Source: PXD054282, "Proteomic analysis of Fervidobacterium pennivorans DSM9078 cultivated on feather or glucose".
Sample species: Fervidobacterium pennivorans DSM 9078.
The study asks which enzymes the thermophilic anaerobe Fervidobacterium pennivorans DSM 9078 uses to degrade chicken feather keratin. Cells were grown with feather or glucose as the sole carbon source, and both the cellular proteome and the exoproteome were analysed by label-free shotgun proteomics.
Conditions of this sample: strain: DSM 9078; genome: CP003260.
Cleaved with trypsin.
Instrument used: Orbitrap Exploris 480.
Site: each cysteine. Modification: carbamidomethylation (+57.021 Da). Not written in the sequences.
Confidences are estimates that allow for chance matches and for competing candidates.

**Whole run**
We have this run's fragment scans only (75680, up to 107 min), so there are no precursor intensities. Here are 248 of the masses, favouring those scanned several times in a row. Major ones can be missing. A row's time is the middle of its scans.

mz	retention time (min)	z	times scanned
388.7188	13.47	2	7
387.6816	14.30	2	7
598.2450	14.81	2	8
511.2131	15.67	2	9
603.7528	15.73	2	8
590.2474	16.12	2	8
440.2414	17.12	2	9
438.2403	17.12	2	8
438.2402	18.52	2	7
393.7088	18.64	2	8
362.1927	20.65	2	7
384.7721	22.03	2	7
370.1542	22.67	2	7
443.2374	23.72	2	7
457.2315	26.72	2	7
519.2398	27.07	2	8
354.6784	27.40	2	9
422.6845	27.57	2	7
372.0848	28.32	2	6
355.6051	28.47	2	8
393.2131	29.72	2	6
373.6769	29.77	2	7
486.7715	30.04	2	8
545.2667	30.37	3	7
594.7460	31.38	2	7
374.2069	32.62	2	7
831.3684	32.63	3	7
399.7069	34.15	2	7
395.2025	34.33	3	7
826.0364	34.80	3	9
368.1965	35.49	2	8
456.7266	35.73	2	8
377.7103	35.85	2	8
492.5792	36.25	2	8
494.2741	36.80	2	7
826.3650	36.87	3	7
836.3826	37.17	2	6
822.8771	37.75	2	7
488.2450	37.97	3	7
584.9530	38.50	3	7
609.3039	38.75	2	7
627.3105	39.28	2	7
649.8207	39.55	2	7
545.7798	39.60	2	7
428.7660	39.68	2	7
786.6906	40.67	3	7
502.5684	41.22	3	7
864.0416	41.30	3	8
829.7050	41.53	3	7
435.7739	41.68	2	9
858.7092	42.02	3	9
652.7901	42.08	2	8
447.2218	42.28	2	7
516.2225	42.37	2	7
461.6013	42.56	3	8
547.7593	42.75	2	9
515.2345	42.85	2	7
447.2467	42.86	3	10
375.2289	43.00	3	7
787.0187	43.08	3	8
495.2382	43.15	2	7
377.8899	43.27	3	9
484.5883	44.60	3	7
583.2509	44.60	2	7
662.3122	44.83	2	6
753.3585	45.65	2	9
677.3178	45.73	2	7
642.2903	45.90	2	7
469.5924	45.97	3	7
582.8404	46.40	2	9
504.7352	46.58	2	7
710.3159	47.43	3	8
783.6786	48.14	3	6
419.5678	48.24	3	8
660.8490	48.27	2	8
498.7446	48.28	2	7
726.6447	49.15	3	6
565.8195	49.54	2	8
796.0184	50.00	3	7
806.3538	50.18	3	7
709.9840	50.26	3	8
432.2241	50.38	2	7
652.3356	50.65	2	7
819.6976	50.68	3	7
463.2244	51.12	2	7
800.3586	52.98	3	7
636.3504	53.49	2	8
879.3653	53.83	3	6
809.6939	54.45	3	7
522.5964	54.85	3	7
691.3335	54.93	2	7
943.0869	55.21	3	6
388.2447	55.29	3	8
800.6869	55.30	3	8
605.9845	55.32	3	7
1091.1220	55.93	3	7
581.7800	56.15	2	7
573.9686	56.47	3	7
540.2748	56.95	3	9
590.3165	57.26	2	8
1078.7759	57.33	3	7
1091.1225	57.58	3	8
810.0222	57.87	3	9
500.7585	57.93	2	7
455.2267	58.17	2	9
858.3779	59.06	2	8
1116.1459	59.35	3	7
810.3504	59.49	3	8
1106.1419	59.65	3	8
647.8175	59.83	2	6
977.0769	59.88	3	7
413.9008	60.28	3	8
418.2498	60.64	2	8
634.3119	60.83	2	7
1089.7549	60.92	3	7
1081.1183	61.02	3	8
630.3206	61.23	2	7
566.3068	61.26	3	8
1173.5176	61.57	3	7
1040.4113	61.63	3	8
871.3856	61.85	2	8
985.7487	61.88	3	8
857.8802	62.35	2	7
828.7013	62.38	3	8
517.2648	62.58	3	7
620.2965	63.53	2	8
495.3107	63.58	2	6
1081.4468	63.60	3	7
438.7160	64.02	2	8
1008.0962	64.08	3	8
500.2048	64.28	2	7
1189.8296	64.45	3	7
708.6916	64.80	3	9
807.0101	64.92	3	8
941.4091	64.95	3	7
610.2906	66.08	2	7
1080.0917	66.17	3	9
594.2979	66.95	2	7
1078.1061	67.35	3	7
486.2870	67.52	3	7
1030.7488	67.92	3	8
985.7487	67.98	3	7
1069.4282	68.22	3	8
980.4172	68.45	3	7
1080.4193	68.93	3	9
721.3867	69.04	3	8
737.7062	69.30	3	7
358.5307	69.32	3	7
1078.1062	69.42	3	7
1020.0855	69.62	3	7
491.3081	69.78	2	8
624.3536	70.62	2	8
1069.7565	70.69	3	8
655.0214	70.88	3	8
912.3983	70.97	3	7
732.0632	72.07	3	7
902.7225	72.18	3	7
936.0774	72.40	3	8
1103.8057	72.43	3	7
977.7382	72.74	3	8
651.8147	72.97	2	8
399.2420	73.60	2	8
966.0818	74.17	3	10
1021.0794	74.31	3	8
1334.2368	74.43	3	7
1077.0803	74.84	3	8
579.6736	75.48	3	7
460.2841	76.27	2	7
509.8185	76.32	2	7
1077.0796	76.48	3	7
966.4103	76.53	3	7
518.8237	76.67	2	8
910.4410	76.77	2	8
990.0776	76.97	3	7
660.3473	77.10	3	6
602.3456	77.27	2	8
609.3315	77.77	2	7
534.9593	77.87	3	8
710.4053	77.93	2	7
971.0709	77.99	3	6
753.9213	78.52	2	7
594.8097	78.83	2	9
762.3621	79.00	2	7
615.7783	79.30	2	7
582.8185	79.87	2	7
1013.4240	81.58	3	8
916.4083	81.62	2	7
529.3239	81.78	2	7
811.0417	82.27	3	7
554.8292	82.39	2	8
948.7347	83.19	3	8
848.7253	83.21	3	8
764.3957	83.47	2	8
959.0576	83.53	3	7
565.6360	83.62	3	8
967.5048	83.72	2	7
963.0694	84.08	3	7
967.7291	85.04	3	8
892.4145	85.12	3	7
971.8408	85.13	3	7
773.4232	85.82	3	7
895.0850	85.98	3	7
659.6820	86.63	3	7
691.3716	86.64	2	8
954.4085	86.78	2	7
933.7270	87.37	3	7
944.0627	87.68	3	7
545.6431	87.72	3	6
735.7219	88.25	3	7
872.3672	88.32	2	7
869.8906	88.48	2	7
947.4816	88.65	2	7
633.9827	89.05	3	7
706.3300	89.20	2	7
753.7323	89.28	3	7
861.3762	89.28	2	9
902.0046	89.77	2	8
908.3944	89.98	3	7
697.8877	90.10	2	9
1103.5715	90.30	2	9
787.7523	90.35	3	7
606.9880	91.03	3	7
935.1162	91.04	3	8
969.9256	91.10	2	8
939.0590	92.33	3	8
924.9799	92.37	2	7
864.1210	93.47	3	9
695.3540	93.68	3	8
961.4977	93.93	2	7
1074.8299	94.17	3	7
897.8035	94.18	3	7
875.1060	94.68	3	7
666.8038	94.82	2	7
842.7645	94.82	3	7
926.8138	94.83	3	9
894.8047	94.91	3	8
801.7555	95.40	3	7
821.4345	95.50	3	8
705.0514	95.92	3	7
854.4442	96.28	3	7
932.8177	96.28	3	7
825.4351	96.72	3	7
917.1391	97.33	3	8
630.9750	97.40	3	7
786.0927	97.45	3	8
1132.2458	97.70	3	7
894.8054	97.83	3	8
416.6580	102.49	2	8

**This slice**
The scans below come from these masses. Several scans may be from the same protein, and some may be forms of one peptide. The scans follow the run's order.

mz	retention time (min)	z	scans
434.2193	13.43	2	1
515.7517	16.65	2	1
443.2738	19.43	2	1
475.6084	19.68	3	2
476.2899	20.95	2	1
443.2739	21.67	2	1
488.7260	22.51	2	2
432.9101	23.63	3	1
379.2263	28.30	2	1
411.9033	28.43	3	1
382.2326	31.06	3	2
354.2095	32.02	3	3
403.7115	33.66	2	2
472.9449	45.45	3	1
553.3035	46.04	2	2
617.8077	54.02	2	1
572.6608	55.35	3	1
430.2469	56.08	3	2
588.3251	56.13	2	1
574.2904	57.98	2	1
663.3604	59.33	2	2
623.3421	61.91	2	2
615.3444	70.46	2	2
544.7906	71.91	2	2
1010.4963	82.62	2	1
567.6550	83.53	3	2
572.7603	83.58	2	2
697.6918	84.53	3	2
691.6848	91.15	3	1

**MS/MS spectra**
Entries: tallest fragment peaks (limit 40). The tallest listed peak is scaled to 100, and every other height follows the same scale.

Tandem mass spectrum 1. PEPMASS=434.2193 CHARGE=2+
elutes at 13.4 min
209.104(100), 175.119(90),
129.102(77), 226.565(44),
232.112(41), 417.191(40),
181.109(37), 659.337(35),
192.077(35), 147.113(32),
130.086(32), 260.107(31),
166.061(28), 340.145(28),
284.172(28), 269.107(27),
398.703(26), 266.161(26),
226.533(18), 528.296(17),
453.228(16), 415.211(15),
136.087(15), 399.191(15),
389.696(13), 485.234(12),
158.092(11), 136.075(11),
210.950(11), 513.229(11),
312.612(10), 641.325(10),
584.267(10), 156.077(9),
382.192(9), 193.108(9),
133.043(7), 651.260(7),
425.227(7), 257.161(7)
Candidate: AHMIMHK
Confidence: confident
Also possible: n/a
Peak assignments: 147.113 -> y(1), 284.172 -> y(2), 415.211 -> y(3), 528.296 -> y(4), 659.337 -> y(5), 398.703 -> y(6)^2, 209.104 -> b(2), 340.145 -> b(3), 453.228 -> b(4), 584.267 -> b(5), 129.102 -> y(1)-H2O, 130.086 -> y(1)-NH3, 266.161 -> y(2)-H2O, 181.109 -> a(2), 382.192 -> internal HMI, 513.229 -> internal HMIM

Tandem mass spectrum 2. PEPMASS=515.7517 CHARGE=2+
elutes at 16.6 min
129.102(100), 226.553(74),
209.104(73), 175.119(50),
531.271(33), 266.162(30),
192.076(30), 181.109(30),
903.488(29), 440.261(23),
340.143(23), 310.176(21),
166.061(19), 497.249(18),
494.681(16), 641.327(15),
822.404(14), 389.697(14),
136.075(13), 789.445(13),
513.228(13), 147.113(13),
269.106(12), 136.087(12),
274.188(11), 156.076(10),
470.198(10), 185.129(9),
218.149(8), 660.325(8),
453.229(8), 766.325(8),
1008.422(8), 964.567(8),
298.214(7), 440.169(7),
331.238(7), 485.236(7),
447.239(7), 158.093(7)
Relative to scan 1, this peptide measures about 163.06 Da heavier. Recurring here: that scan's b(2), b(3) and b(4). Moved by the same mass: scan 1's y(1) to 310.176 (y(2) here), y(2) to 447.239 (y(3) here), y(5) to 822.404 (y(6) here).
Candidate: AHMIMHKY
Confidence: confident
Also possible: n/a
Peak assignments: 310.176 -> y(2), 447.239 -> y(3), 822.404 -> y(6), 209.104 -> b(2), 340.143 -> b(3), 453.229 -> b(4), 181.109 -> a(2), 513.228 -> internal HMIM, 136.075 -> immonium Y

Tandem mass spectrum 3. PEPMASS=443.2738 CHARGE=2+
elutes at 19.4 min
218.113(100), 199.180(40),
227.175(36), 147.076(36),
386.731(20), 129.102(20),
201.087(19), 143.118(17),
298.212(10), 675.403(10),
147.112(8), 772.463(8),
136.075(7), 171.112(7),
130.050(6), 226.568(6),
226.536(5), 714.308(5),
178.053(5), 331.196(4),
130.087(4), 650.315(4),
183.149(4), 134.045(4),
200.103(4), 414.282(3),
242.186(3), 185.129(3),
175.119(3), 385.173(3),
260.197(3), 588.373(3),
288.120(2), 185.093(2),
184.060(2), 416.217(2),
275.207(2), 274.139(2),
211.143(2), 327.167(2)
Candidate: LPSAELKK
Confidence: fairly confident
Also possible: n/a
Peak assignments: 147.112 -> y(1), 275.207 -> y(2), 588.373 -> y(5), 675.403 -> y(6), 386.731 -> y(7)^2, 211.143 -> b(2), 129.102 -> y(1)-H2O, 130.087 -> y(1)-NH3, 183.149 -> a(2)

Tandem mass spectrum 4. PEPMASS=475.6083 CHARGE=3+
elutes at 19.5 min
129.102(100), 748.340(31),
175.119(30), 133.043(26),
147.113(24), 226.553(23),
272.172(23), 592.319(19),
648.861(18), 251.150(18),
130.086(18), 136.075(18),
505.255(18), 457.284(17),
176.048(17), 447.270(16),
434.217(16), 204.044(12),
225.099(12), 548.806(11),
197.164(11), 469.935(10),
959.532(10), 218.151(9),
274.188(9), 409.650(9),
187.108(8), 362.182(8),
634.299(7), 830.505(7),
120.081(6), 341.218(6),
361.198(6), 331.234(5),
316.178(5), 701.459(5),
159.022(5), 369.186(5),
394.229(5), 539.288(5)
Candidate: KISHEELKELAK
Confidence: confident
Also possible: n/a
Peak assignments: 147.113 -> y(1), 218.151 -> y(2), 331.234 -> y(3), 701.459 -> y(6), 830.505 -> y(7), 959.532 -> y(8), 548.806 -> y(9)^2, 592.319 -> y(10)^2, 648.861 -> y(11)^2, 129.102 -> y(1)-H2O, 130.086 -> y(1)-NH3, 539.288 -> b(9)-NH3^2, 469.935 -> precursor-NH3^3

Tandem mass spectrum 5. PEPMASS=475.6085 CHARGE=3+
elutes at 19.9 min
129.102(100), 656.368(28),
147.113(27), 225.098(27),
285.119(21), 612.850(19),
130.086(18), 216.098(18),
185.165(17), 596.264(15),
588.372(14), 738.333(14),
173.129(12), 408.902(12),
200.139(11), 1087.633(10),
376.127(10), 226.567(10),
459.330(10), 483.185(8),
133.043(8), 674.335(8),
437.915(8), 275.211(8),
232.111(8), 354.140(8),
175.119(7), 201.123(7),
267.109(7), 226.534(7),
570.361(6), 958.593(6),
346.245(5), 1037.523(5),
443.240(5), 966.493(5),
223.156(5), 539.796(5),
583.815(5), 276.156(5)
Candidate: ISHEELKELAKK
Confidence: confident
Also possible: n/a
Peak assignments: 147.113 -> y(1), 275.211 -> y(2), 346.245 -> y(3), 459.330 -> y(4), 588.372 -> y(5), 958.593 -> y(8), 1087.633 -> y(9), 612.850 -> y(10)^2, 408.902 -> y(10)^3, 656.368 -> y(11)^2, 437.915 -> y(11)^3, 201.123 -> b(2), 596.264 -> b(5), 966.493 -> b(8), 129.102 -> y(1)-H2O, 130.086 -> y(1)-NH3, 570.361 -> y(5)-H2O, 173.129 -> a(2), 354.140 -> internal SHE, 483.185 -> internal SHEE

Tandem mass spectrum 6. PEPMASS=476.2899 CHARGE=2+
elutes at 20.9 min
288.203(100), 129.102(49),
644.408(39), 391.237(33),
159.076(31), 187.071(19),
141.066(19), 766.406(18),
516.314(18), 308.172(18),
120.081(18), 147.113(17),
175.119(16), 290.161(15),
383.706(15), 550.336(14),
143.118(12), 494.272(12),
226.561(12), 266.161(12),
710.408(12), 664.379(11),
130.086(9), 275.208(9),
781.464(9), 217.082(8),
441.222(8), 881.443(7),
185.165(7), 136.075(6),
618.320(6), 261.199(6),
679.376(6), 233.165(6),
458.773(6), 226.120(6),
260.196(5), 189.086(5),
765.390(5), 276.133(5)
Candidate: GLHKLDLR
Confidence: confident
Also possible: n/a
Peak assignments: 175.119 -> y(1), 288.203 -> y(2), 516.314 -> y(4), 644.408 -> y(5), 781.464 -> y(6), 391.237 -> y(6)^2, 308.172 -> b(3), 664.379 -> b(6), 290.161 -> b(3)-H2O, 143.118 -> a(2), 266.161 -> internal HK, 494.272 -> internal HKLD

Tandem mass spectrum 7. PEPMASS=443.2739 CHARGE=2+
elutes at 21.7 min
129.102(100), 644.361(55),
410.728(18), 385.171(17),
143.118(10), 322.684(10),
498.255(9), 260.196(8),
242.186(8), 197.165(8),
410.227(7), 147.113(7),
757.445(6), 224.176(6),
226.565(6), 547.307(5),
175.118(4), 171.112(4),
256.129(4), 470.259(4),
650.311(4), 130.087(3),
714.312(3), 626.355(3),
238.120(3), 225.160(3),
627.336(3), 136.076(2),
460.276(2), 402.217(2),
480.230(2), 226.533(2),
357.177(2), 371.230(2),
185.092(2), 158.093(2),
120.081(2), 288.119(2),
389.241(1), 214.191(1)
Candidate: KLPSAELK
Confidence: confident
Also possible: n/a
Peak assignments: 147.113 -> y(1), 260.196 -> y(2), 389.241 -> y(3), 460.276 -> y(4), 547.307 -> y(5), 644.361 -> y(6), 322.684 -> y(6)^2, 757.445 -> y(7), 242.186 -> b(2), 626.355 -> b(6), 129.102 -> y(1)-H2O, 130.087 -> y(1)-NH3, 371.230 -> y(3)-H2O, 627.336 -> y(6)-NH3, 224.176 -> b(2)-H2O, 225.160 -> b(2)-NH3, 214.191 -> a(2), 238.120 -> internal PSA-H2O, 256.129 -> internal PSA, 288.119 -> internal SAE, 385.171 -> internal PSAE, 498.255 -> internal PSAEL

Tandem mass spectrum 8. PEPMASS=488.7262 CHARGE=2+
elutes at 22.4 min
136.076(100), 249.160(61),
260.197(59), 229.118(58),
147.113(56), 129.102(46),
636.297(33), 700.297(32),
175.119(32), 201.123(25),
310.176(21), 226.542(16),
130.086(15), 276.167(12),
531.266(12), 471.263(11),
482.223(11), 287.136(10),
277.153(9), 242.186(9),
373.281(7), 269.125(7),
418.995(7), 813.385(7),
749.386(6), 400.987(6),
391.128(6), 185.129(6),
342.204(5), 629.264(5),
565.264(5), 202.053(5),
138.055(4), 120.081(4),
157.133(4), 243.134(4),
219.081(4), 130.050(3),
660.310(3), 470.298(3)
Candidate: YIAM[Oxidation]GDYK
Confidence: confident
Also possible: n/a
Peak assignments: 147.113 -> y(1), 310.176 -> y(2), 482.223 -> y(4), 629.264 -> y(5), 700.297 -> y(6), 813.385 -> y(7), 277.153 -> b(2), 129.102 -> y(1)-H2O, 130.086 -> y(1)-NH3, 565.264 -> y(5)-CH4SO, 636.297 -> y(6)-CH4SO, 749.386 -> y(7)-CH4SO, 249.160 -> a(2), 157.133 -> internal IA-CO, 185.129 -> internal IA, 219.081 -> internal AM[Oxidation], 391.128 -> internal AM[Oxidation]GD, 136.076 -> immonium Y

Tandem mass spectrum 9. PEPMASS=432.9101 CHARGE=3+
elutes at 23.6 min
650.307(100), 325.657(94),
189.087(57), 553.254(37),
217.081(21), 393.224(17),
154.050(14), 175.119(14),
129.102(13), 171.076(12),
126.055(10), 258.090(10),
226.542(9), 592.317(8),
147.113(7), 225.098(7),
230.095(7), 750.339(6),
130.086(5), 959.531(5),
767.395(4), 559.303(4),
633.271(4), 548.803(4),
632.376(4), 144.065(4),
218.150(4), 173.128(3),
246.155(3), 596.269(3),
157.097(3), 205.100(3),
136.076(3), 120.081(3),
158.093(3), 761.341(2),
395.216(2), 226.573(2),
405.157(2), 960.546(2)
Relative to scan 4, the neutral mass is about 128.09 Da lighter. Shared peaks include that scan's y(1), y(2), y(8), y(9)^2 and y(10)^2.
Candidate: ISHEELKELAK
Confidence: fairly confident
Also possible: n/a
Peak assignments: 147.113 -> y(1), 218.150 -> y(2), 959.531 -> y(8), 548.803 -> y(9)^2, 592.317 -> y(10)^2, 395.216 -> y(10)^3, 596.269 -> b(5), 129.102 -> y(1)-H2O, 130.086 -> y(1)-NH3, 173.128 -> a(2)

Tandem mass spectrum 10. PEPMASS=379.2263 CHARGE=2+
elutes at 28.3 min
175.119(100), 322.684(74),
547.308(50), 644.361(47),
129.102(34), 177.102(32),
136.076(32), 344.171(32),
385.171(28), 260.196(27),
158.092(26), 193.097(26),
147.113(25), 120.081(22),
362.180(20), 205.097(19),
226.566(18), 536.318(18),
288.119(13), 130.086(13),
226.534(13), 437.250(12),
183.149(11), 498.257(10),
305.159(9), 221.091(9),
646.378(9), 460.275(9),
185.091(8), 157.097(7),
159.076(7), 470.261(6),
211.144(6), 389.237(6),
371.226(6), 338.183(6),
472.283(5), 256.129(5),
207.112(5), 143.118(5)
Compared with scan 3, the neutral mass is about 128.10 Da lighter. The peaks in common include that scan's b(2) and y(1). Moved by the same mass, divided by the ion's charge: scan 3's y(5) to 460.275 (y(4) here), y(6) to 547.308 (y(5) here), y(7)^2 to 322.684 (y(6)^2 here).
Candidate: LPSAELK
Confidence: confident
Also possible: n/a
Peak assignments: 147.113 -> y(1), 260.196 -> y(2), 389.237 -> y(3), 460.275 -> y(4), 547.308 -> y(5), 644.361 -> y(6), 322.684 -> y(6)^2, 211.144 -> b(2), 498.257 -> b(5), 129.102 -> y(1)-H2O, 130.086 -> y(1)-NH3, 371.226 -> y(3)-H2O, 183.149 -> a(2), 470.261 -> a(5), 256.129 -> internal PSA, 288.119 -> internal SAE, 385.171 -> internal PSAE

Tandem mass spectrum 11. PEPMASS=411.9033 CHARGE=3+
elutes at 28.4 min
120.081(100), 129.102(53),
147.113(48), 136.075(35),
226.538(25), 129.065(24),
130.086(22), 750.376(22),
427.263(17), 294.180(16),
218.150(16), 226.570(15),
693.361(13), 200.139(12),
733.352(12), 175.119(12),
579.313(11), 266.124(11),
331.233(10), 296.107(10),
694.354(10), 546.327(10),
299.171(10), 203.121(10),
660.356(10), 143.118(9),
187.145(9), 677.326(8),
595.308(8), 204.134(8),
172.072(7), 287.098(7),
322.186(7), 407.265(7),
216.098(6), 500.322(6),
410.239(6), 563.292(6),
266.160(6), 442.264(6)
Candidate: KQGIFNSQIAK
Confidence: confident
Also possible: n/a
Peak assignments: 147.113 -> y(1), 218.150 -> y(2), 331.233 -> y(3), 546.327 -> y(5), 660.356 -> y(6), 427.263 -> b(4), 129.102 -> y(1)-H2O, 130.086 -> y(1)-NH3, 200.139 -> y(2)-H2O, 442.264 -> y(4)-NH3, 120.081 -> b(2)-H2O^2, 410.239 -> b(4)-NH3, 299.171 -> internal QGI

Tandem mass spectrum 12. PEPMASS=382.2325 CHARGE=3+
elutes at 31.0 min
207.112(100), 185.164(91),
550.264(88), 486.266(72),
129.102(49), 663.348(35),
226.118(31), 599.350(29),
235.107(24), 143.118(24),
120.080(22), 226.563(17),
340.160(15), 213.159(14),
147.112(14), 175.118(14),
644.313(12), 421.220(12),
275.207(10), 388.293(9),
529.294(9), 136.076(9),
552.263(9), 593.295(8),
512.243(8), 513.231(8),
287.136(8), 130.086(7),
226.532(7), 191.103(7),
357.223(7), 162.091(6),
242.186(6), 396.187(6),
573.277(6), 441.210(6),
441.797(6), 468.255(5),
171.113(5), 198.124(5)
Candidate: none found

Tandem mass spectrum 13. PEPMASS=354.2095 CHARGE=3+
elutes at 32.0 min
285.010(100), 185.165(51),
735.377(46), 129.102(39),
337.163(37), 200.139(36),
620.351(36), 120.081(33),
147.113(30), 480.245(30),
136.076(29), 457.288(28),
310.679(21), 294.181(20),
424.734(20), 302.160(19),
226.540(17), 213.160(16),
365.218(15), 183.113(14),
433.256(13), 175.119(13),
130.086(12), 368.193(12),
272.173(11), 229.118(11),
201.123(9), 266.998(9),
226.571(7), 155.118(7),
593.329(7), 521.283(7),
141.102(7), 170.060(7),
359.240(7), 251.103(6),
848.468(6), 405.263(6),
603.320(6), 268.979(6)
Candidate: IVLDYGKPR
Confidence: confident
Also possible: n/a
Peak assignments: 175.119 -> y(1), 272.173 -> y(2), 457.288 -> y(4), 620.351 -> y(5), 310.679 -> y(5)^2, 735.377 -> y(6), 368.193 -> y(6)^2, 848.468 -> y(7), 424.734 -> y(7)^2, 213.160 -> b(2), 603.320 -> y(5)-NH3, 185.165 -> a(2), 136.076 -> immonium Y

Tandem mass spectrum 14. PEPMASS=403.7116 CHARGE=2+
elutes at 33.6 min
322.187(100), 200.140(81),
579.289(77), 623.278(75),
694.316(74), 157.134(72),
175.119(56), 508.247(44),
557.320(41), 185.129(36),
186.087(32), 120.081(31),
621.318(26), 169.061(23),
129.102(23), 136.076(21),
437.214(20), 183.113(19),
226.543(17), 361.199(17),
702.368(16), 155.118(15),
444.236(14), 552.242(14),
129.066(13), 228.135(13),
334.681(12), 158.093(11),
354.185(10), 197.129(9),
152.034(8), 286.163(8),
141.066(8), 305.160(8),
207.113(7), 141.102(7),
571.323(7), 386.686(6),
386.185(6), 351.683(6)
Candidate: NLAGFER
Confidence: fairly confident
Also possible: n/a
Peak assignments: 175.119 -> y(1), 508.247 -> y(4), 579.289 -> y(5), 228.135 -> b(2), 158.093 -> y(1)-NH3, 200.140 -> a(2), 120.081 -> immonium F

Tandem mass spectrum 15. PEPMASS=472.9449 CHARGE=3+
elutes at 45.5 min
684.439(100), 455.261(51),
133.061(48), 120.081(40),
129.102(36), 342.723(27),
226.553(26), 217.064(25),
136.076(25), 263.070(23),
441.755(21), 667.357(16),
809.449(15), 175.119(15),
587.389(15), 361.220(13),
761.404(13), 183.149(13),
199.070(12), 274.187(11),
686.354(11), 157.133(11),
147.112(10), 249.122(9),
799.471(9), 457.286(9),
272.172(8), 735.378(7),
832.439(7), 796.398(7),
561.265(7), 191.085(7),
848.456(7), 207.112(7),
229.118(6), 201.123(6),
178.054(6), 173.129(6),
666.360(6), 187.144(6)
Compared with scan 13, this peptide measures about 356.21 Da heavier. Shared peaks include scan 13's y(1), y(2), y(4), y(6) and y(7).
Candidate: KIDIVLDYGKPR
Confidence: leaning
Also possible: n/a
Peak assignments: 175.119 -> y(1), 272.172 -> y(2), 457.286 -> y(4), 735.378 -> y(6), 848.456 -> y(7), 136.076 -> immonium Y

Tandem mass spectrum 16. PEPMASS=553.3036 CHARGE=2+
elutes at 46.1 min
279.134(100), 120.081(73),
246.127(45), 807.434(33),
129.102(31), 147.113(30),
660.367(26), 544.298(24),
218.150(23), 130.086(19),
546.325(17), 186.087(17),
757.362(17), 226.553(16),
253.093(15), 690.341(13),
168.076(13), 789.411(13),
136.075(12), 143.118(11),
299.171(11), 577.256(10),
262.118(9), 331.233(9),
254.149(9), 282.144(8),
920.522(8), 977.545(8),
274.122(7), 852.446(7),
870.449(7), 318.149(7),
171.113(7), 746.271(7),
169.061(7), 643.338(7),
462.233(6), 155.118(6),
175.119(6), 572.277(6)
Against scan 11, this peptide measures about 128.10 Da lighter. Recurring here: that scan's y(1), y(2), y(3), y(5) and y(6). Shifted by that mass: that scan's b(4) to 299.171 (b(3) here).
Candidate: QGIFNSQIAK
Confidence: confident
Also possible: n/a
Peak assignments: 147.113 -> y(1), 218.150 -> y(2), 331.233 -> y(3), 546.325 -> y(5), 660.367 -> y(6), 807.434 -> y(7), 920.522 -> y(8), 977.545 -> y(9), 186.087 -> b(2), 299.171 -> b(3), 129.102 -> y(1)-H2O, 130.086 -> y(1)-NH3, 643.338 -> y(6)-NH3, 168.076 -> b(2)-H2O, 169.061 -> b(2)-NH3, 282.144 -> b(3)-NH3, 757.362 -> b(7)-H2O, 870.449 -> b(8)-H2O, 544.298 -> precursor-H2O^2, 143.118 -> internal GI-CO, 171.113 -> internal GI, 262.118 -> internal FN, 462.233 -> internal IFNS, 120.081 -> immonium F

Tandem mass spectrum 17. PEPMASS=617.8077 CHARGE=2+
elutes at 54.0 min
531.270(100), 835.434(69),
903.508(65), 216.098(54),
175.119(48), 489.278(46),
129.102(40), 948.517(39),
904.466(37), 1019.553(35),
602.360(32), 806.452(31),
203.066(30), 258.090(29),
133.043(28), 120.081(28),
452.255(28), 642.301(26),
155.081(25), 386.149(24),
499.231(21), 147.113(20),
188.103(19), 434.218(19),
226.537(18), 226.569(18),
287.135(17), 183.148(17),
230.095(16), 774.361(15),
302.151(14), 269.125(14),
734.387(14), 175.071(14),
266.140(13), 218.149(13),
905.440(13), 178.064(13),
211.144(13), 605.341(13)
Candidate: SDEPGFIGSVAR
Confidence: confident
Also possible: n/a
Peak assignments: 175.119 -> y(1), 489.278 -> y(5), 602.360 -> y(6), 806.452 -> y(8), 903.508 -> y(9), 452.255 -> y(9)^2, 203.066 -> b(2), 175.071 -> a(2), 302.151 -> internal PGF, 120.081 -> immonium F

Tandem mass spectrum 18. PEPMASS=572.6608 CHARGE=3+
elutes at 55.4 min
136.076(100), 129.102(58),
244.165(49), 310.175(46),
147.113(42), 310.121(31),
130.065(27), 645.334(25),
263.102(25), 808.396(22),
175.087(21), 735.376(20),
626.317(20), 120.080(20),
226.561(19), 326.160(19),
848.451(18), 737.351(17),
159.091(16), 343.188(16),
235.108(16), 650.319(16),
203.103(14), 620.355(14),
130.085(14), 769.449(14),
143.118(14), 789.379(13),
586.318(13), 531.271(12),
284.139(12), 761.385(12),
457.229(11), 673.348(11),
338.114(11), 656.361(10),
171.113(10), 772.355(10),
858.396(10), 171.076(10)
Against scan 13, the neutral mass is about 655.35 Da heavier. Shared peaks include scan 13's y(5), y(6) and y(7).
Candidate: AVEKIDIVLDYGKPR
Confidence: fairly confident
Also possible: n/a
Peak assignments: 620.355 -> y(5), 735.376 -> y(6), 848.451 -> y(7), 171.113 -> b(2), 656.361 -> b(6), 769.449 -> b(7), 143.118 -> a(2), 136.076 -> immonium Y

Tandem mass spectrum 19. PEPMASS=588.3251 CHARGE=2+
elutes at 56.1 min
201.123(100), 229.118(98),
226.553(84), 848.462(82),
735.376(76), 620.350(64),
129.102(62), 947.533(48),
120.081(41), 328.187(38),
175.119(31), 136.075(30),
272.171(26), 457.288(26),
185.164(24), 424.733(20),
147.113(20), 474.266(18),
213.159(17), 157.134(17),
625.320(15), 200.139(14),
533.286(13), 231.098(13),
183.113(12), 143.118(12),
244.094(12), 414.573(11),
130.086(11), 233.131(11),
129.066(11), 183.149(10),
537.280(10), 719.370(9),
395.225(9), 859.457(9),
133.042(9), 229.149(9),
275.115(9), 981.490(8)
Against scan 13, this peptide measures about 115.03 Da heavier. The peaks in common include that scan's y(1), y(2), y(4), y(5), y(6), y(7) and y(7)^2. Shifted by that mass: scan 13's b(2) to 328.187 (b(3) here).
Candidate: DIVLDYGKPR
Confidence: confident
Also possible: n/a
Peak assignments: 175.119 -> y(1), 272.171 -> y(2), 457.288 -> y(4), 620.350 -> y(5), 735.376 -> y(6), 848.462 -> y(7), 424.733 -> y(7)^2, 947.533 -> y(8), 474.266 -> y(8)^2, 229.118 -> b(2), 328.187 -> b(3), 719.370 -> b(6), 201.123 -> a(2), 185.164 -> internal IV-CO, 213.159 -> internal IV, 136.075 -> immonium Y

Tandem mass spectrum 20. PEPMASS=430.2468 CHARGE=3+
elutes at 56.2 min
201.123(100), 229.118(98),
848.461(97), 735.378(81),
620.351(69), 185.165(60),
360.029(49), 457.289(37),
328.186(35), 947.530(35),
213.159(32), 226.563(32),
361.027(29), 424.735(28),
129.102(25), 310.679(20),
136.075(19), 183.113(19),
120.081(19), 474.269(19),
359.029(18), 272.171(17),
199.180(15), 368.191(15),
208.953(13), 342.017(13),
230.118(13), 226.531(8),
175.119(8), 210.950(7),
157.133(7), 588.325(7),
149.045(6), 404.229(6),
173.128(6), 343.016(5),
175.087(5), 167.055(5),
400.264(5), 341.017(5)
Against scan 19, the neutral mass is about 113.08 Da heavier. Recurring here: that scan's y(2), y(4), y(5), y(6), y(7), y(7)^2, y(8) and y(8)^2.
Candidate: IDIVLDYGKPR
Confidence: confident
Also possible: n/a
Peak assignments: 175.119 -> y(1), 272.171 -> y(2), 400.264 -> y(3), 457.289 -> y(4), 620.351 -> y(5), 310.679 -> y(5)^2, 735.378 -> y(6), 368.191 -> y(6)^2, 848.461 -> y(7), 424.735 -> y(7)^2, 947.530 -> y(8), 474.269 -> y(8)^2, 588.325 -> y(10)^2, 229.118 -> b(2), 201.123 -> a(2), 185.165 -> internal IV-CO, 213.159 -> internal IV, 328.186 -> internal DIV, 136.075 -> immonium Y

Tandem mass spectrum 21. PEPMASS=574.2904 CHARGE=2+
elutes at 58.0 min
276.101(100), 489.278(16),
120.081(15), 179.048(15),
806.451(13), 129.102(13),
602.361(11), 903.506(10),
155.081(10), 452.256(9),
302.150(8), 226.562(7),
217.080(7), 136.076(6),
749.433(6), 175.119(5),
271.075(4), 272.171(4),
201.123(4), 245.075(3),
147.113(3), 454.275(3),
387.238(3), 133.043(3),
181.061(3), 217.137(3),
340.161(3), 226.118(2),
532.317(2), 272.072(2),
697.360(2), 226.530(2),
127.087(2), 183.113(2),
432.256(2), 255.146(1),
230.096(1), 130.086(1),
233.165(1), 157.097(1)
Relative to scan 17, the neutral mass is about 87.03 Da lighter. The peaks in common include scan 17's y(1), y(5), y(6), y(8), y(9) and y(9)^2.
Candidate: DEPGFIGSVAR
Confidence: confident
Also possible: n/a
Peak assignments: 175.119 -> y(1), 432.256 -> y(4), 489.278 -> y(5), 602.361 -> y(6), 749.433 -> y(7), 806.451 -> y(8), 903.506 -> y(9), 452.256 -> y(9)^2, 245.075 -> b(2), 217.080 -> a(2), 302.150 -> internal PGF, 120.081 -> immonium F

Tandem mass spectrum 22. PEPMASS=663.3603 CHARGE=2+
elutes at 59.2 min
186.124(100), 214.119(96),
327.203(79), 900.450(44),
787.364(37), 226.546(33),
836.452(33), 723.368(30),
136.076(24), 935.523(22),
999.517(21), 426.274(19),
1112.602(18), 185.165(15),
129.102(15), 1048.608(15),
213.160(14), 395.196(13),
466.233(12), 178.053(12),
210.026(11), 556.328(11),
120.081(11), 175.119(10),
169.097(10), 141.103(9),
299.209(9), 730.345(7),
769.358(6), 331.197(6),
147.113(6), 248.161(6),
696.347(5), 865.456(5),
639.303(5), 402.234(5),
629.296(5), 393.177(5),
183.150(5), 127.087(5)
Candidate: NVLVIGTYAM[Oxidation]TK
Confidence: confident
Also possible: n/a
Peak assignments: 147.113 -> y(1), 248.161 -> y(2), 395.196 -> y(3), 466.233 -> y(4), 629.296 -> y(5), 730.345 -> y(6), 787.364 -> y(7), 900.450 -> y(8), 999.517 -> y(9), 1112.602 -> y(10), 214.119 -> b(2), 327.203 -> b(3), 426.274 -> b(4), 129.102 -> y(1)-H2O, 331.197 -> y(3)-CH4SO, 402.234 -> y(4)-CH4SO, 723.368 -> y(7)-CH4SO, 769.358 -> y(7)-H2O, 836.452 -> y(8)-CH4SO, 935.523 -> y(9)-CH4SO, 1048.608 -> y(10)-CH4SO, 186.124 -> a(2), 299.209 -> a(3), 185.165 -> internal VL-CO, 213.160 -> internal VL, 393.177 -> internal GTYA, 136.076 -> immonium Y

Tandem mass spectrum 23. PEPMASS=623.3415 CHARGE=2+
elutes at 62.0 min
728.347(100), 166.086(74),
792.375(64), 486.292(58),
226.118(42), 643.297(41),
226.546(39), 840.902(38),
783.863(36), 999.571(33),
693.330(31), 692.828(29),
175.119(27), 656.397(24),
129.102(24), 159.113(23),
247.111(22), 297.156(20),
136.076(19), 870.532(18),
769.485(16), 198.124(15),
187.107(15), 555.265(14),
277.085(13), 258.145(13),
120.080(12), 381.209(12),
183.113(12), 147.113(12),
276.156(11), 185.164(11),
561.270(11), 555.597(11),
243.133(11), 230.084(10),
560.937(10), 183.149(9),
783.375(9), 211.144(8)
Candidate: VM[Oxidation]ETLGLPIEK
Confidence: confident
Also possible: n/a
Peak assignments: 147.113 -> y(1), 276.156 -> y(2), 486.292 -> y(4), 656.397 -> y(6), 769.485 -> y(7), 870.532 -> y(8), 999.571 -> y(9), 247.111 -> b(2), 129.102 -> y(1)-H2O, 258.145 -> y(2)-H2O, 183.113 -> b(2)-CH4SO

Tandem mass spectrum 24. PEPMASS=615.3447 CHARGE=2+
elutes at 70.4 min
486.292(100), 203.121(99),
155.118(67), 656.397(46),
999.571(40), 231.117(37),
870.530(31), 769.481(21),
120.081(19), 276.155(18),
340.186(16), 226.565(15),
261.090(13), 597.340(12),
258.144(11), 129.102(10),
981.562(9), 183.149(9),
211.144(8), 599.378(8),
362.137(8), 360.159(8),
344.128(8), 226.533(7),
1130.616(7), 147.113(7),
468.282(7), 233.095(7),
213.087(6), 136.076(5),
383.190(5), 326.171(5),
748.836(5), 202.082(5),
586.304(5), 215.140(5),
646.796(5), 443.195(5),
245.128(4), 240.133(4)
Against scan 23, this peptide measures about 15.99 Da lighter. Shared peaks include that scan's y(1), y(2), y(4), y(6), y(7), y(8) and y(9). Shifted by that mass: scan 23's b(2) to 231.117.
Candidate: VMETLGLPIEK
Confidence: confident
Also possible: n/a
Peak assignments: 147.113 -> y(1), 276.155 -> y(2), 486.292 -> y(4), 599.378 -> y(5), 656.397 -> y(6), 769.481 -> y(7), 870.530 -> y(8), 999.571 -> y(9), 1130.616 -> y(10), 231.117 -> b(2), 360.159 -> b(3), 129.102 -> y(1)-H2O, 258.144 -> y(2)-H2O, 468.282 -> y(4)-H2O, 981.562 -> y(9)-H2O, 443.195 -> b(4)-H2O, 203.121 -> a(2), 183.149 -> internal LP-CO, 211.144 -> internal LP, 215.140 -> internal TL, 233.095 -> internal ME-CO, 261.090 -> internal ME, 340.186 -> internal PIE, 344.128 -> internal MET-H2O, 362.137 -> internal MET

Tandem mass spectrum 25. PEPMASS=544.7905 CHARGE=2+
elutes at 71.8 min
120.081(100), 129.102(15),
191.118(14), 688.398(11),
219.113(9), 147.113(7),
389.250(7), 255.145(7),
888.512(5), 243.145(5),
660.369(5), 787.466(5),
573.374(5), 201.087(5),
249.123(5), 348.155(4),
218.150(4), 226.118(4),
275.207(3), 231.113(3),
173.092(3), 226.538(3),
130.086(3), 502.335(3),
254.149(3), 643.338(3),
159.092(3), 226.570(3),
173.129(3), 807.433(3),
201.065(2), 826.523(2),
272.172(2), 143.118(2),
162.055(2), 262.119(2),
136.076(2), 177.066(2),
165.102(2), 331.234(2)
Compared with scan 16, the neutral mass is about 17.03 Da lighter. The peaks in common include scan 16's y(1), y(2), y(3), y(6) and y(7).
Candidate: [Gln->pyro-Glu]-QGIFNSQIAK
Confidence: confident
Also possible: n/a
Peak assignments: 147.113 -> y(1), 218.150 -> y(2), 331.234 -> y(3), 660.369 -> y(6), 807.433 -> y(7), 129.102 -> y(1)-H2O, 130.086 -> y(1)-NH3, 643.338 -> y(6)-NH3, 254.149 -> a(3), 262.119 -> internal FN, 120.081 -> immonium F

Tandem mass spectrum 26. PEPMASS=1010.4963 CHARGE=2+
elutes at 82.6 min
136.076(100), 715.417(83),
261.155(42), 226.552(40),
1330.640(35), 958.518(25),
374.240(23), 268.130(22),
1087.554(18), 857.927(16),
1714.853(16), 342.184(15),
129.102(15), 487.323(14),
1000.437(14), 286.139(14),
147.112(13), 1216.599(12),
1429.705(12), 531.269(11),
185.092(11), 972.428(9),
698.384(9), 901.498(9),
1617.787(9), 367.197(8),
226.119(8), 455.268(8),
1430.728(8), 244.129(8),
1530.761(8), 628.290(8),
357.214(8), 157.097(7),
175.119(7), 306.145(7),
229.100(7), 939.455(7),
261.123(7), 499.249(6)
Candidate: AAYPSTVNEEGWPMLINK
Confidence: confident
Also possible: n/a
Peak assignments: 147.112 -> y(1), 261.155 -> y(2), 374.240 -> y(3), 487.323 -> y(4), 715.417 -> y(6), 901.498 -> y(7), 958.518 -> y(8), 1087.554 -> y(9), 1216.599 -> y(10), 1330.640 -> y(11), 1429.705 -> y(12), 1530.761 -> y(13), 1617.787 -> y(14), 1714.853 -> y(15), 857.927 -> y(15)^2, 939.455 -> y(16)^2, 306.145 -> b(3), 129.102 -> y(1)-H2O, 244.129 -> y(2)-NH3, 357.214 -> y(3)-NH3, 698.384 -> y(6)-NH3, 157.097 -> internal PS-CO, 185.092 -> internal PS, 229.100 -> internal PM, 261.123 -> internal YP, 268.130 -> internal PST-H2O, 286.139 -> internal PST, 342.184 -> internal PML, 455.268 -> internal PMLI, 499.249 -> internal PSTVN, 628.290 -> internal PSTVNE, 136.076 -> immonium Y

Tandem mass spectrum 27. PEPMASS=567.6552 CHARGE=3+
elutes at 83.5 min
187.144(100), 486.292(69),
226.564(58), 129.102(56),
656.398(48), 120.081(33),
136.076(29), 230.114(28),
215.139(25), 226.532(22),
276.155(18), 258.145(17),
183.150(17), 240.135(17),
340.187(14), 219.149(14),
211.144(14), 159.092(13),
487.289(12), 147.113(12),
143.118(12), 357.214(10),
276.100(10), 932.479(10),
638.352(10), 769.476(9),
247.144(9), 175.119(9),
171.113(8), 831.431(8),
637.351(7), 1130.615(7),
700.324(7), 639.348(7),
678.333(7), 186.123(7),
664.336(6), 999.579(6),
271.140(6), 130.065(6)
Relative to scan 24, the neutral mass is about 471.27 Da heavier. The peaks in common include scan 24's y(1), y(2), y(4), y(6), y(7), y(9) and y(10). Shifted by that mass: that scan's b(3) to 831.431 (b(7) here).
Candidate: TIEKVMETLGLPIEK
Confidence: confident
Also possible: n/a
Peak assignments: 147.113 -> y(1), 276.155 -> y(2), 486.292 -> y(4), 656.398 -> y(6), 769.476 -> y(7), 999.579 -> y(9), 1130.615 -> y(10), 215.139 -> b(2), 831.431 -> b(7), 932.479 -> b(8), 129.102 -> y(1)-H2O, 258.145 -> y(2)-H2O, 187.144 -> a(2), 143.118 -> internal LG-CO, 171.113 -> internal LG, 183.150 -> internal LP-CO, 211.144 -> internal LP, 340.187 -> internal PIE, 357.214 -> internal EKV

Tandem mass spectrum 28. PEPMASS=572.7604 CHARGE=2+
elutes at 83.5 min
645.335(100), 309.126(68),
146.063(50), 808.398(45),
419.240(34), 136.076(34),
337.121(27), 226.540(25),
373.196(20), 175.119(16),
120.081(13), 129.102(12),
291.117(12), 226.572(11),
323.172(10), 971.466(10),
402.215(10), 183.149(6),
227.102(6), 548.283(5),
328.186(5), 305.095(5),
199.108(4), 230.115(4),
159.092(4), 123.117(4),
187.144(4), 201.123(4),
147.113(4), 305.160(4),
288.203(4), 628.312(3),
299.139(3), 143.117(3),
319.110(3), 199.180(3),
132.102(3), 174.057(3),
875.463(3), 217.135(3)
Candidate: none found

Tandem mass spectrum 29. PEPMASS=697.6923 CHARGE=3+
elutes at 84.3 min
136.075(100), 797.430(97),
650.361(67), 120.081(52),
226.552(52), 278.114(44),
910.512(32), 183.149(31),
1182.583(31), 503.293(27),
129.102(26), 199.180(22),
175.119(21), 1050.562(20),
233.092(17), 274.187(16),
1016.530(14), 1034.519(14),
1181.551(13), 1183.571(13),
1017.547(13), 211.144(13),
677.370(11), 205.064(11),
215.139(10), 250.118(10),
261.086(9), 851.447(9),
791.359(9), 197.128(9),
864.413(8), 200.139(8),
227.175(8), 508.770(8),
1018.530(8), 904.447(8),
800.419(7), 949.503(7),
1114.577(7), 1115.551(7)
Candidate: YNITKDEIGM[Oxidation]IFFTQVR
Confidence: confident
Also possible: n/a
Peak assignments: 175.119 -> y(1), 274.187 -> y(2), 503.293 -> y(4), 650.361 -> y(5), 797.430 -> y(6), 910.512 -> y(7), 1114.577 -> y(9), 800.419 -> y(13)^2, 278.114 -> b(2), 864.413 -> b(7), 1034.519 -> b(9), 1181.551 -> b(10), 261.086 -> b(2)-NH3, 250.118 -> a(2), 197.128 -> internal IT-H2O, 205.064 -> internal GM[Oxidation], 215.139 -> internal IT, 120.081 -> immonium F, 136.075 -> immonium Y

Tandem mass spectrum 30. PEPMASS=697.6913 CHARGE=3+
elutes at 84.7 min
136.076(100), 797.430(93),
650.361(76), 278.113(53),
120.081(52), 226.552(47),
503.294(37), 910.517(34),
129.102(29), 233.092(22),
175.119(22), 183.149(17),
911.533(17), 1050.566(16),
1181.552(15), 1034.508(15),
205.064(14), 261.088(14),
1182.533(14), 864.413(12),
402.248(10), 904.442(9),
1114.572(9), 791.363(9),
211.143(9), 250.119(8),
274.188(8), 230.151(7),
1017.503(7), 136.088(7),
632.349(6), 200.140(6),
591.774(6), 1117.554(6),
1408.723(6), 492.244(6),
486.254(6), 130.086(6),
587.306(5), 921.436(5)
The same precursor as scan 29 and at about the same time. Shared peaks include scan 29's b(10), y(1), y(2), y(4), y(5), y(6), y(7) and y(9).
Candidate: YNITKDEIGM[Oxidation]IFFTQVR
Confidence: confident
Also possible: n/a
Peak assignments: 175.119 -> y(1), 274.188 -> y(2), 402.248 -> y(3), 503.294 -> y(4), 650.361 -> y(5), 797.430 -> y(6), 910.517 -> y(7), 1114.572 -> y(9), 278.113 -> b(2), 492.244 -> b(4), 864.413 -> b(7), 1034.508 -> b(9), 1181.552 -> b(10), 632.349 -> y(5)-H2O, 261.088 -> b(2)-NH3, 1117.554 -> b(10)-CH4SO, 250.119 -> a(2), 205.064 -> internal GM[Oxidation], 230.151 -> internal TK, 486.254 -> internal KDEI, 120.081 -> immonium F, 136.076 -> immonium Y

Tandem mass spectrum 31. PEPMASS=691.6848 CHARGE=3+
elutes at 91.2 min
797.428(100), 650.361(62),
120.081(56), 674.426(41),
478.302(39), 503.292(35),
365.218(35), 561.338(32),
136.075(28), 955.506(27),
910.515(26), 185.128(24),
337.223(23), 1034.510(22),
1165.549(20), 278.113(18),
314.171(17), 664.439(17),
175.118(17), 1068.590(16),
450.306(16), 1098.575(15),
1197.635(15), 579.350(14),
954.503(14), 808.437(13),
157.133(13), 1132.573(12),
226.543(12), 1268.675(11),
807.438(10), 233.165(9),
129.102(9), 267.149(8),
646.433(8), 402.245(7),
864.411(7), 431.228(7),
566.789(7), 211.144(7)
Candidate: not identified

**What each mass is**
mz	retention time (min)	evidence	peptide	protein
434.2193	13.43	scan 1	AHMIMHK	3-oxoacyl-(Acyl-carrier-protein) synthase III (H9UB72)
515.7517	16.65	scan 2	AHMIMHKY	3-oxoacyl-(Acyl-carrier-protein) synthase III (H9UB72)
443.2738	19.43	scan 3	LPSAELKK	rbsD
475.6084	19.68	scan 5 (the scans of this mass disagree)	ISHEELKELAKK	rbsD
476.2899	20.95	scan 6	GLHKLDLR	3-oxoacyl-(Acyl-carrier-protein) synthase III (H9UB72)
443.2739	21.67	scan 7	KLPSAELK	rbsD
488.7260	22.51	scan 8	YIAM[Oxidation]GDYK	3-oxoacyl-(Acyl-carrier-protein) synthase III (H9UB72)
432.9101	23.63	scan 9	ISHEELKELAK	rbsD
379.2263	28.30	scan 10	LPSAELK	rbsD
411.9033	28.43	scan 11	KQGIFNSQIAK	rbsD
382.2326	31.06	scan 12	unknown	-
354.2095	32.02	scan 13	IVLDYGKPR	rbsD
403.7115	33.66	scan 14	NLAGFER	3-oxoacyl-(Acyl-carrier-protein) synthase III (H9UB72)
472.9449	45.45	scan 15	KIDIVLDYGKPR (uncertain)	rbsD, if the peptide is right
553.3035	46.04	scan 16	QGIFNSQIAK	rbsD
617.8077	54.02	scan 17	SDEPGFIGSVAR	3-oxoacyl-(Acyl-carrier-protein) synthase III (H9UB72)
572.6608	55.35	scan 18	AVEKIDIVLDYGKPR	rbsD
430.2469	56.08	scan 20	IDIVLDYGKPR	rbsD
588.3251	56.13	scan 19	DIVLDYGKPR	rbsD
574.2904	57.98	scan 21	DEPGFIGSVAR	3-oxoacyl-(Acyl-carrier-protein) synthase III (H9UB72)
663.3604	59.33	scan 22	NVLVIGTYAM[Oxidation]TK	3-oxoacyl-(Acyl-carrier-protein) synthase III (H9UB72)
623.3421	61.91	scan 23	VM[Oxidation]ETLGLPIEK	3-oxoacyl-(Acyl-carrier-protein) synthase III (H9UB72)
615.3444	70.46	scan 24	VMETLGLPIEK	3-oxoacyl-(Acyl-carrier-protein) synthase III (H9UB72)
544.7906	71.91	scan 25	[Gln->pyro-Glu]-QGIFNSQIAK	rbsD
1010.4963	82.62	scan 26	AAYPSTVNEEGWPMLINK	3-oxoacyl-(Acyl-carrier-protein) synthase III (H9UB72)
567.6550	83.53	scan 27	TIEKVMETLGLPIEK	3-oxoacyl-(Acyl-carrier-protein) synthase III (H9UB72)
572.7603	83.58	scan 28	unknown	-
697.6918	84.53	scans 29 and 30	YNITKDEIGM[Oxidation]IFFTQVR	3-oxoacyl-(Acyl-carrier-protein) synthase III (H9UB72)
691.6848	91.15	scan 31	unknown	-

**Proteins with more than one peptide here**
- Scans 1, 2, 6, 8, 14, 17, 21, 22, 23, 24, 26, 27, 29 and 30: 12 peptides of 3-oxoacyl-(Acyl-carrier-protein) synthase III (Ferpe_0636, H9UB72). These scans cover residues 129-148, 172-183, 202-234, 239-255 and 258-280 of its 327 residues.
- Scans 3, 4, 5, 7, 9, 10, 11, 13, 16, 18, 19, 20 and 25: 12 peptides of D-ribose pyranase (rbsD, H9U9W7). These scans cover residues 3-13, 36-50 and 84-104 of its 128 residues. Scan 15 may belong here too.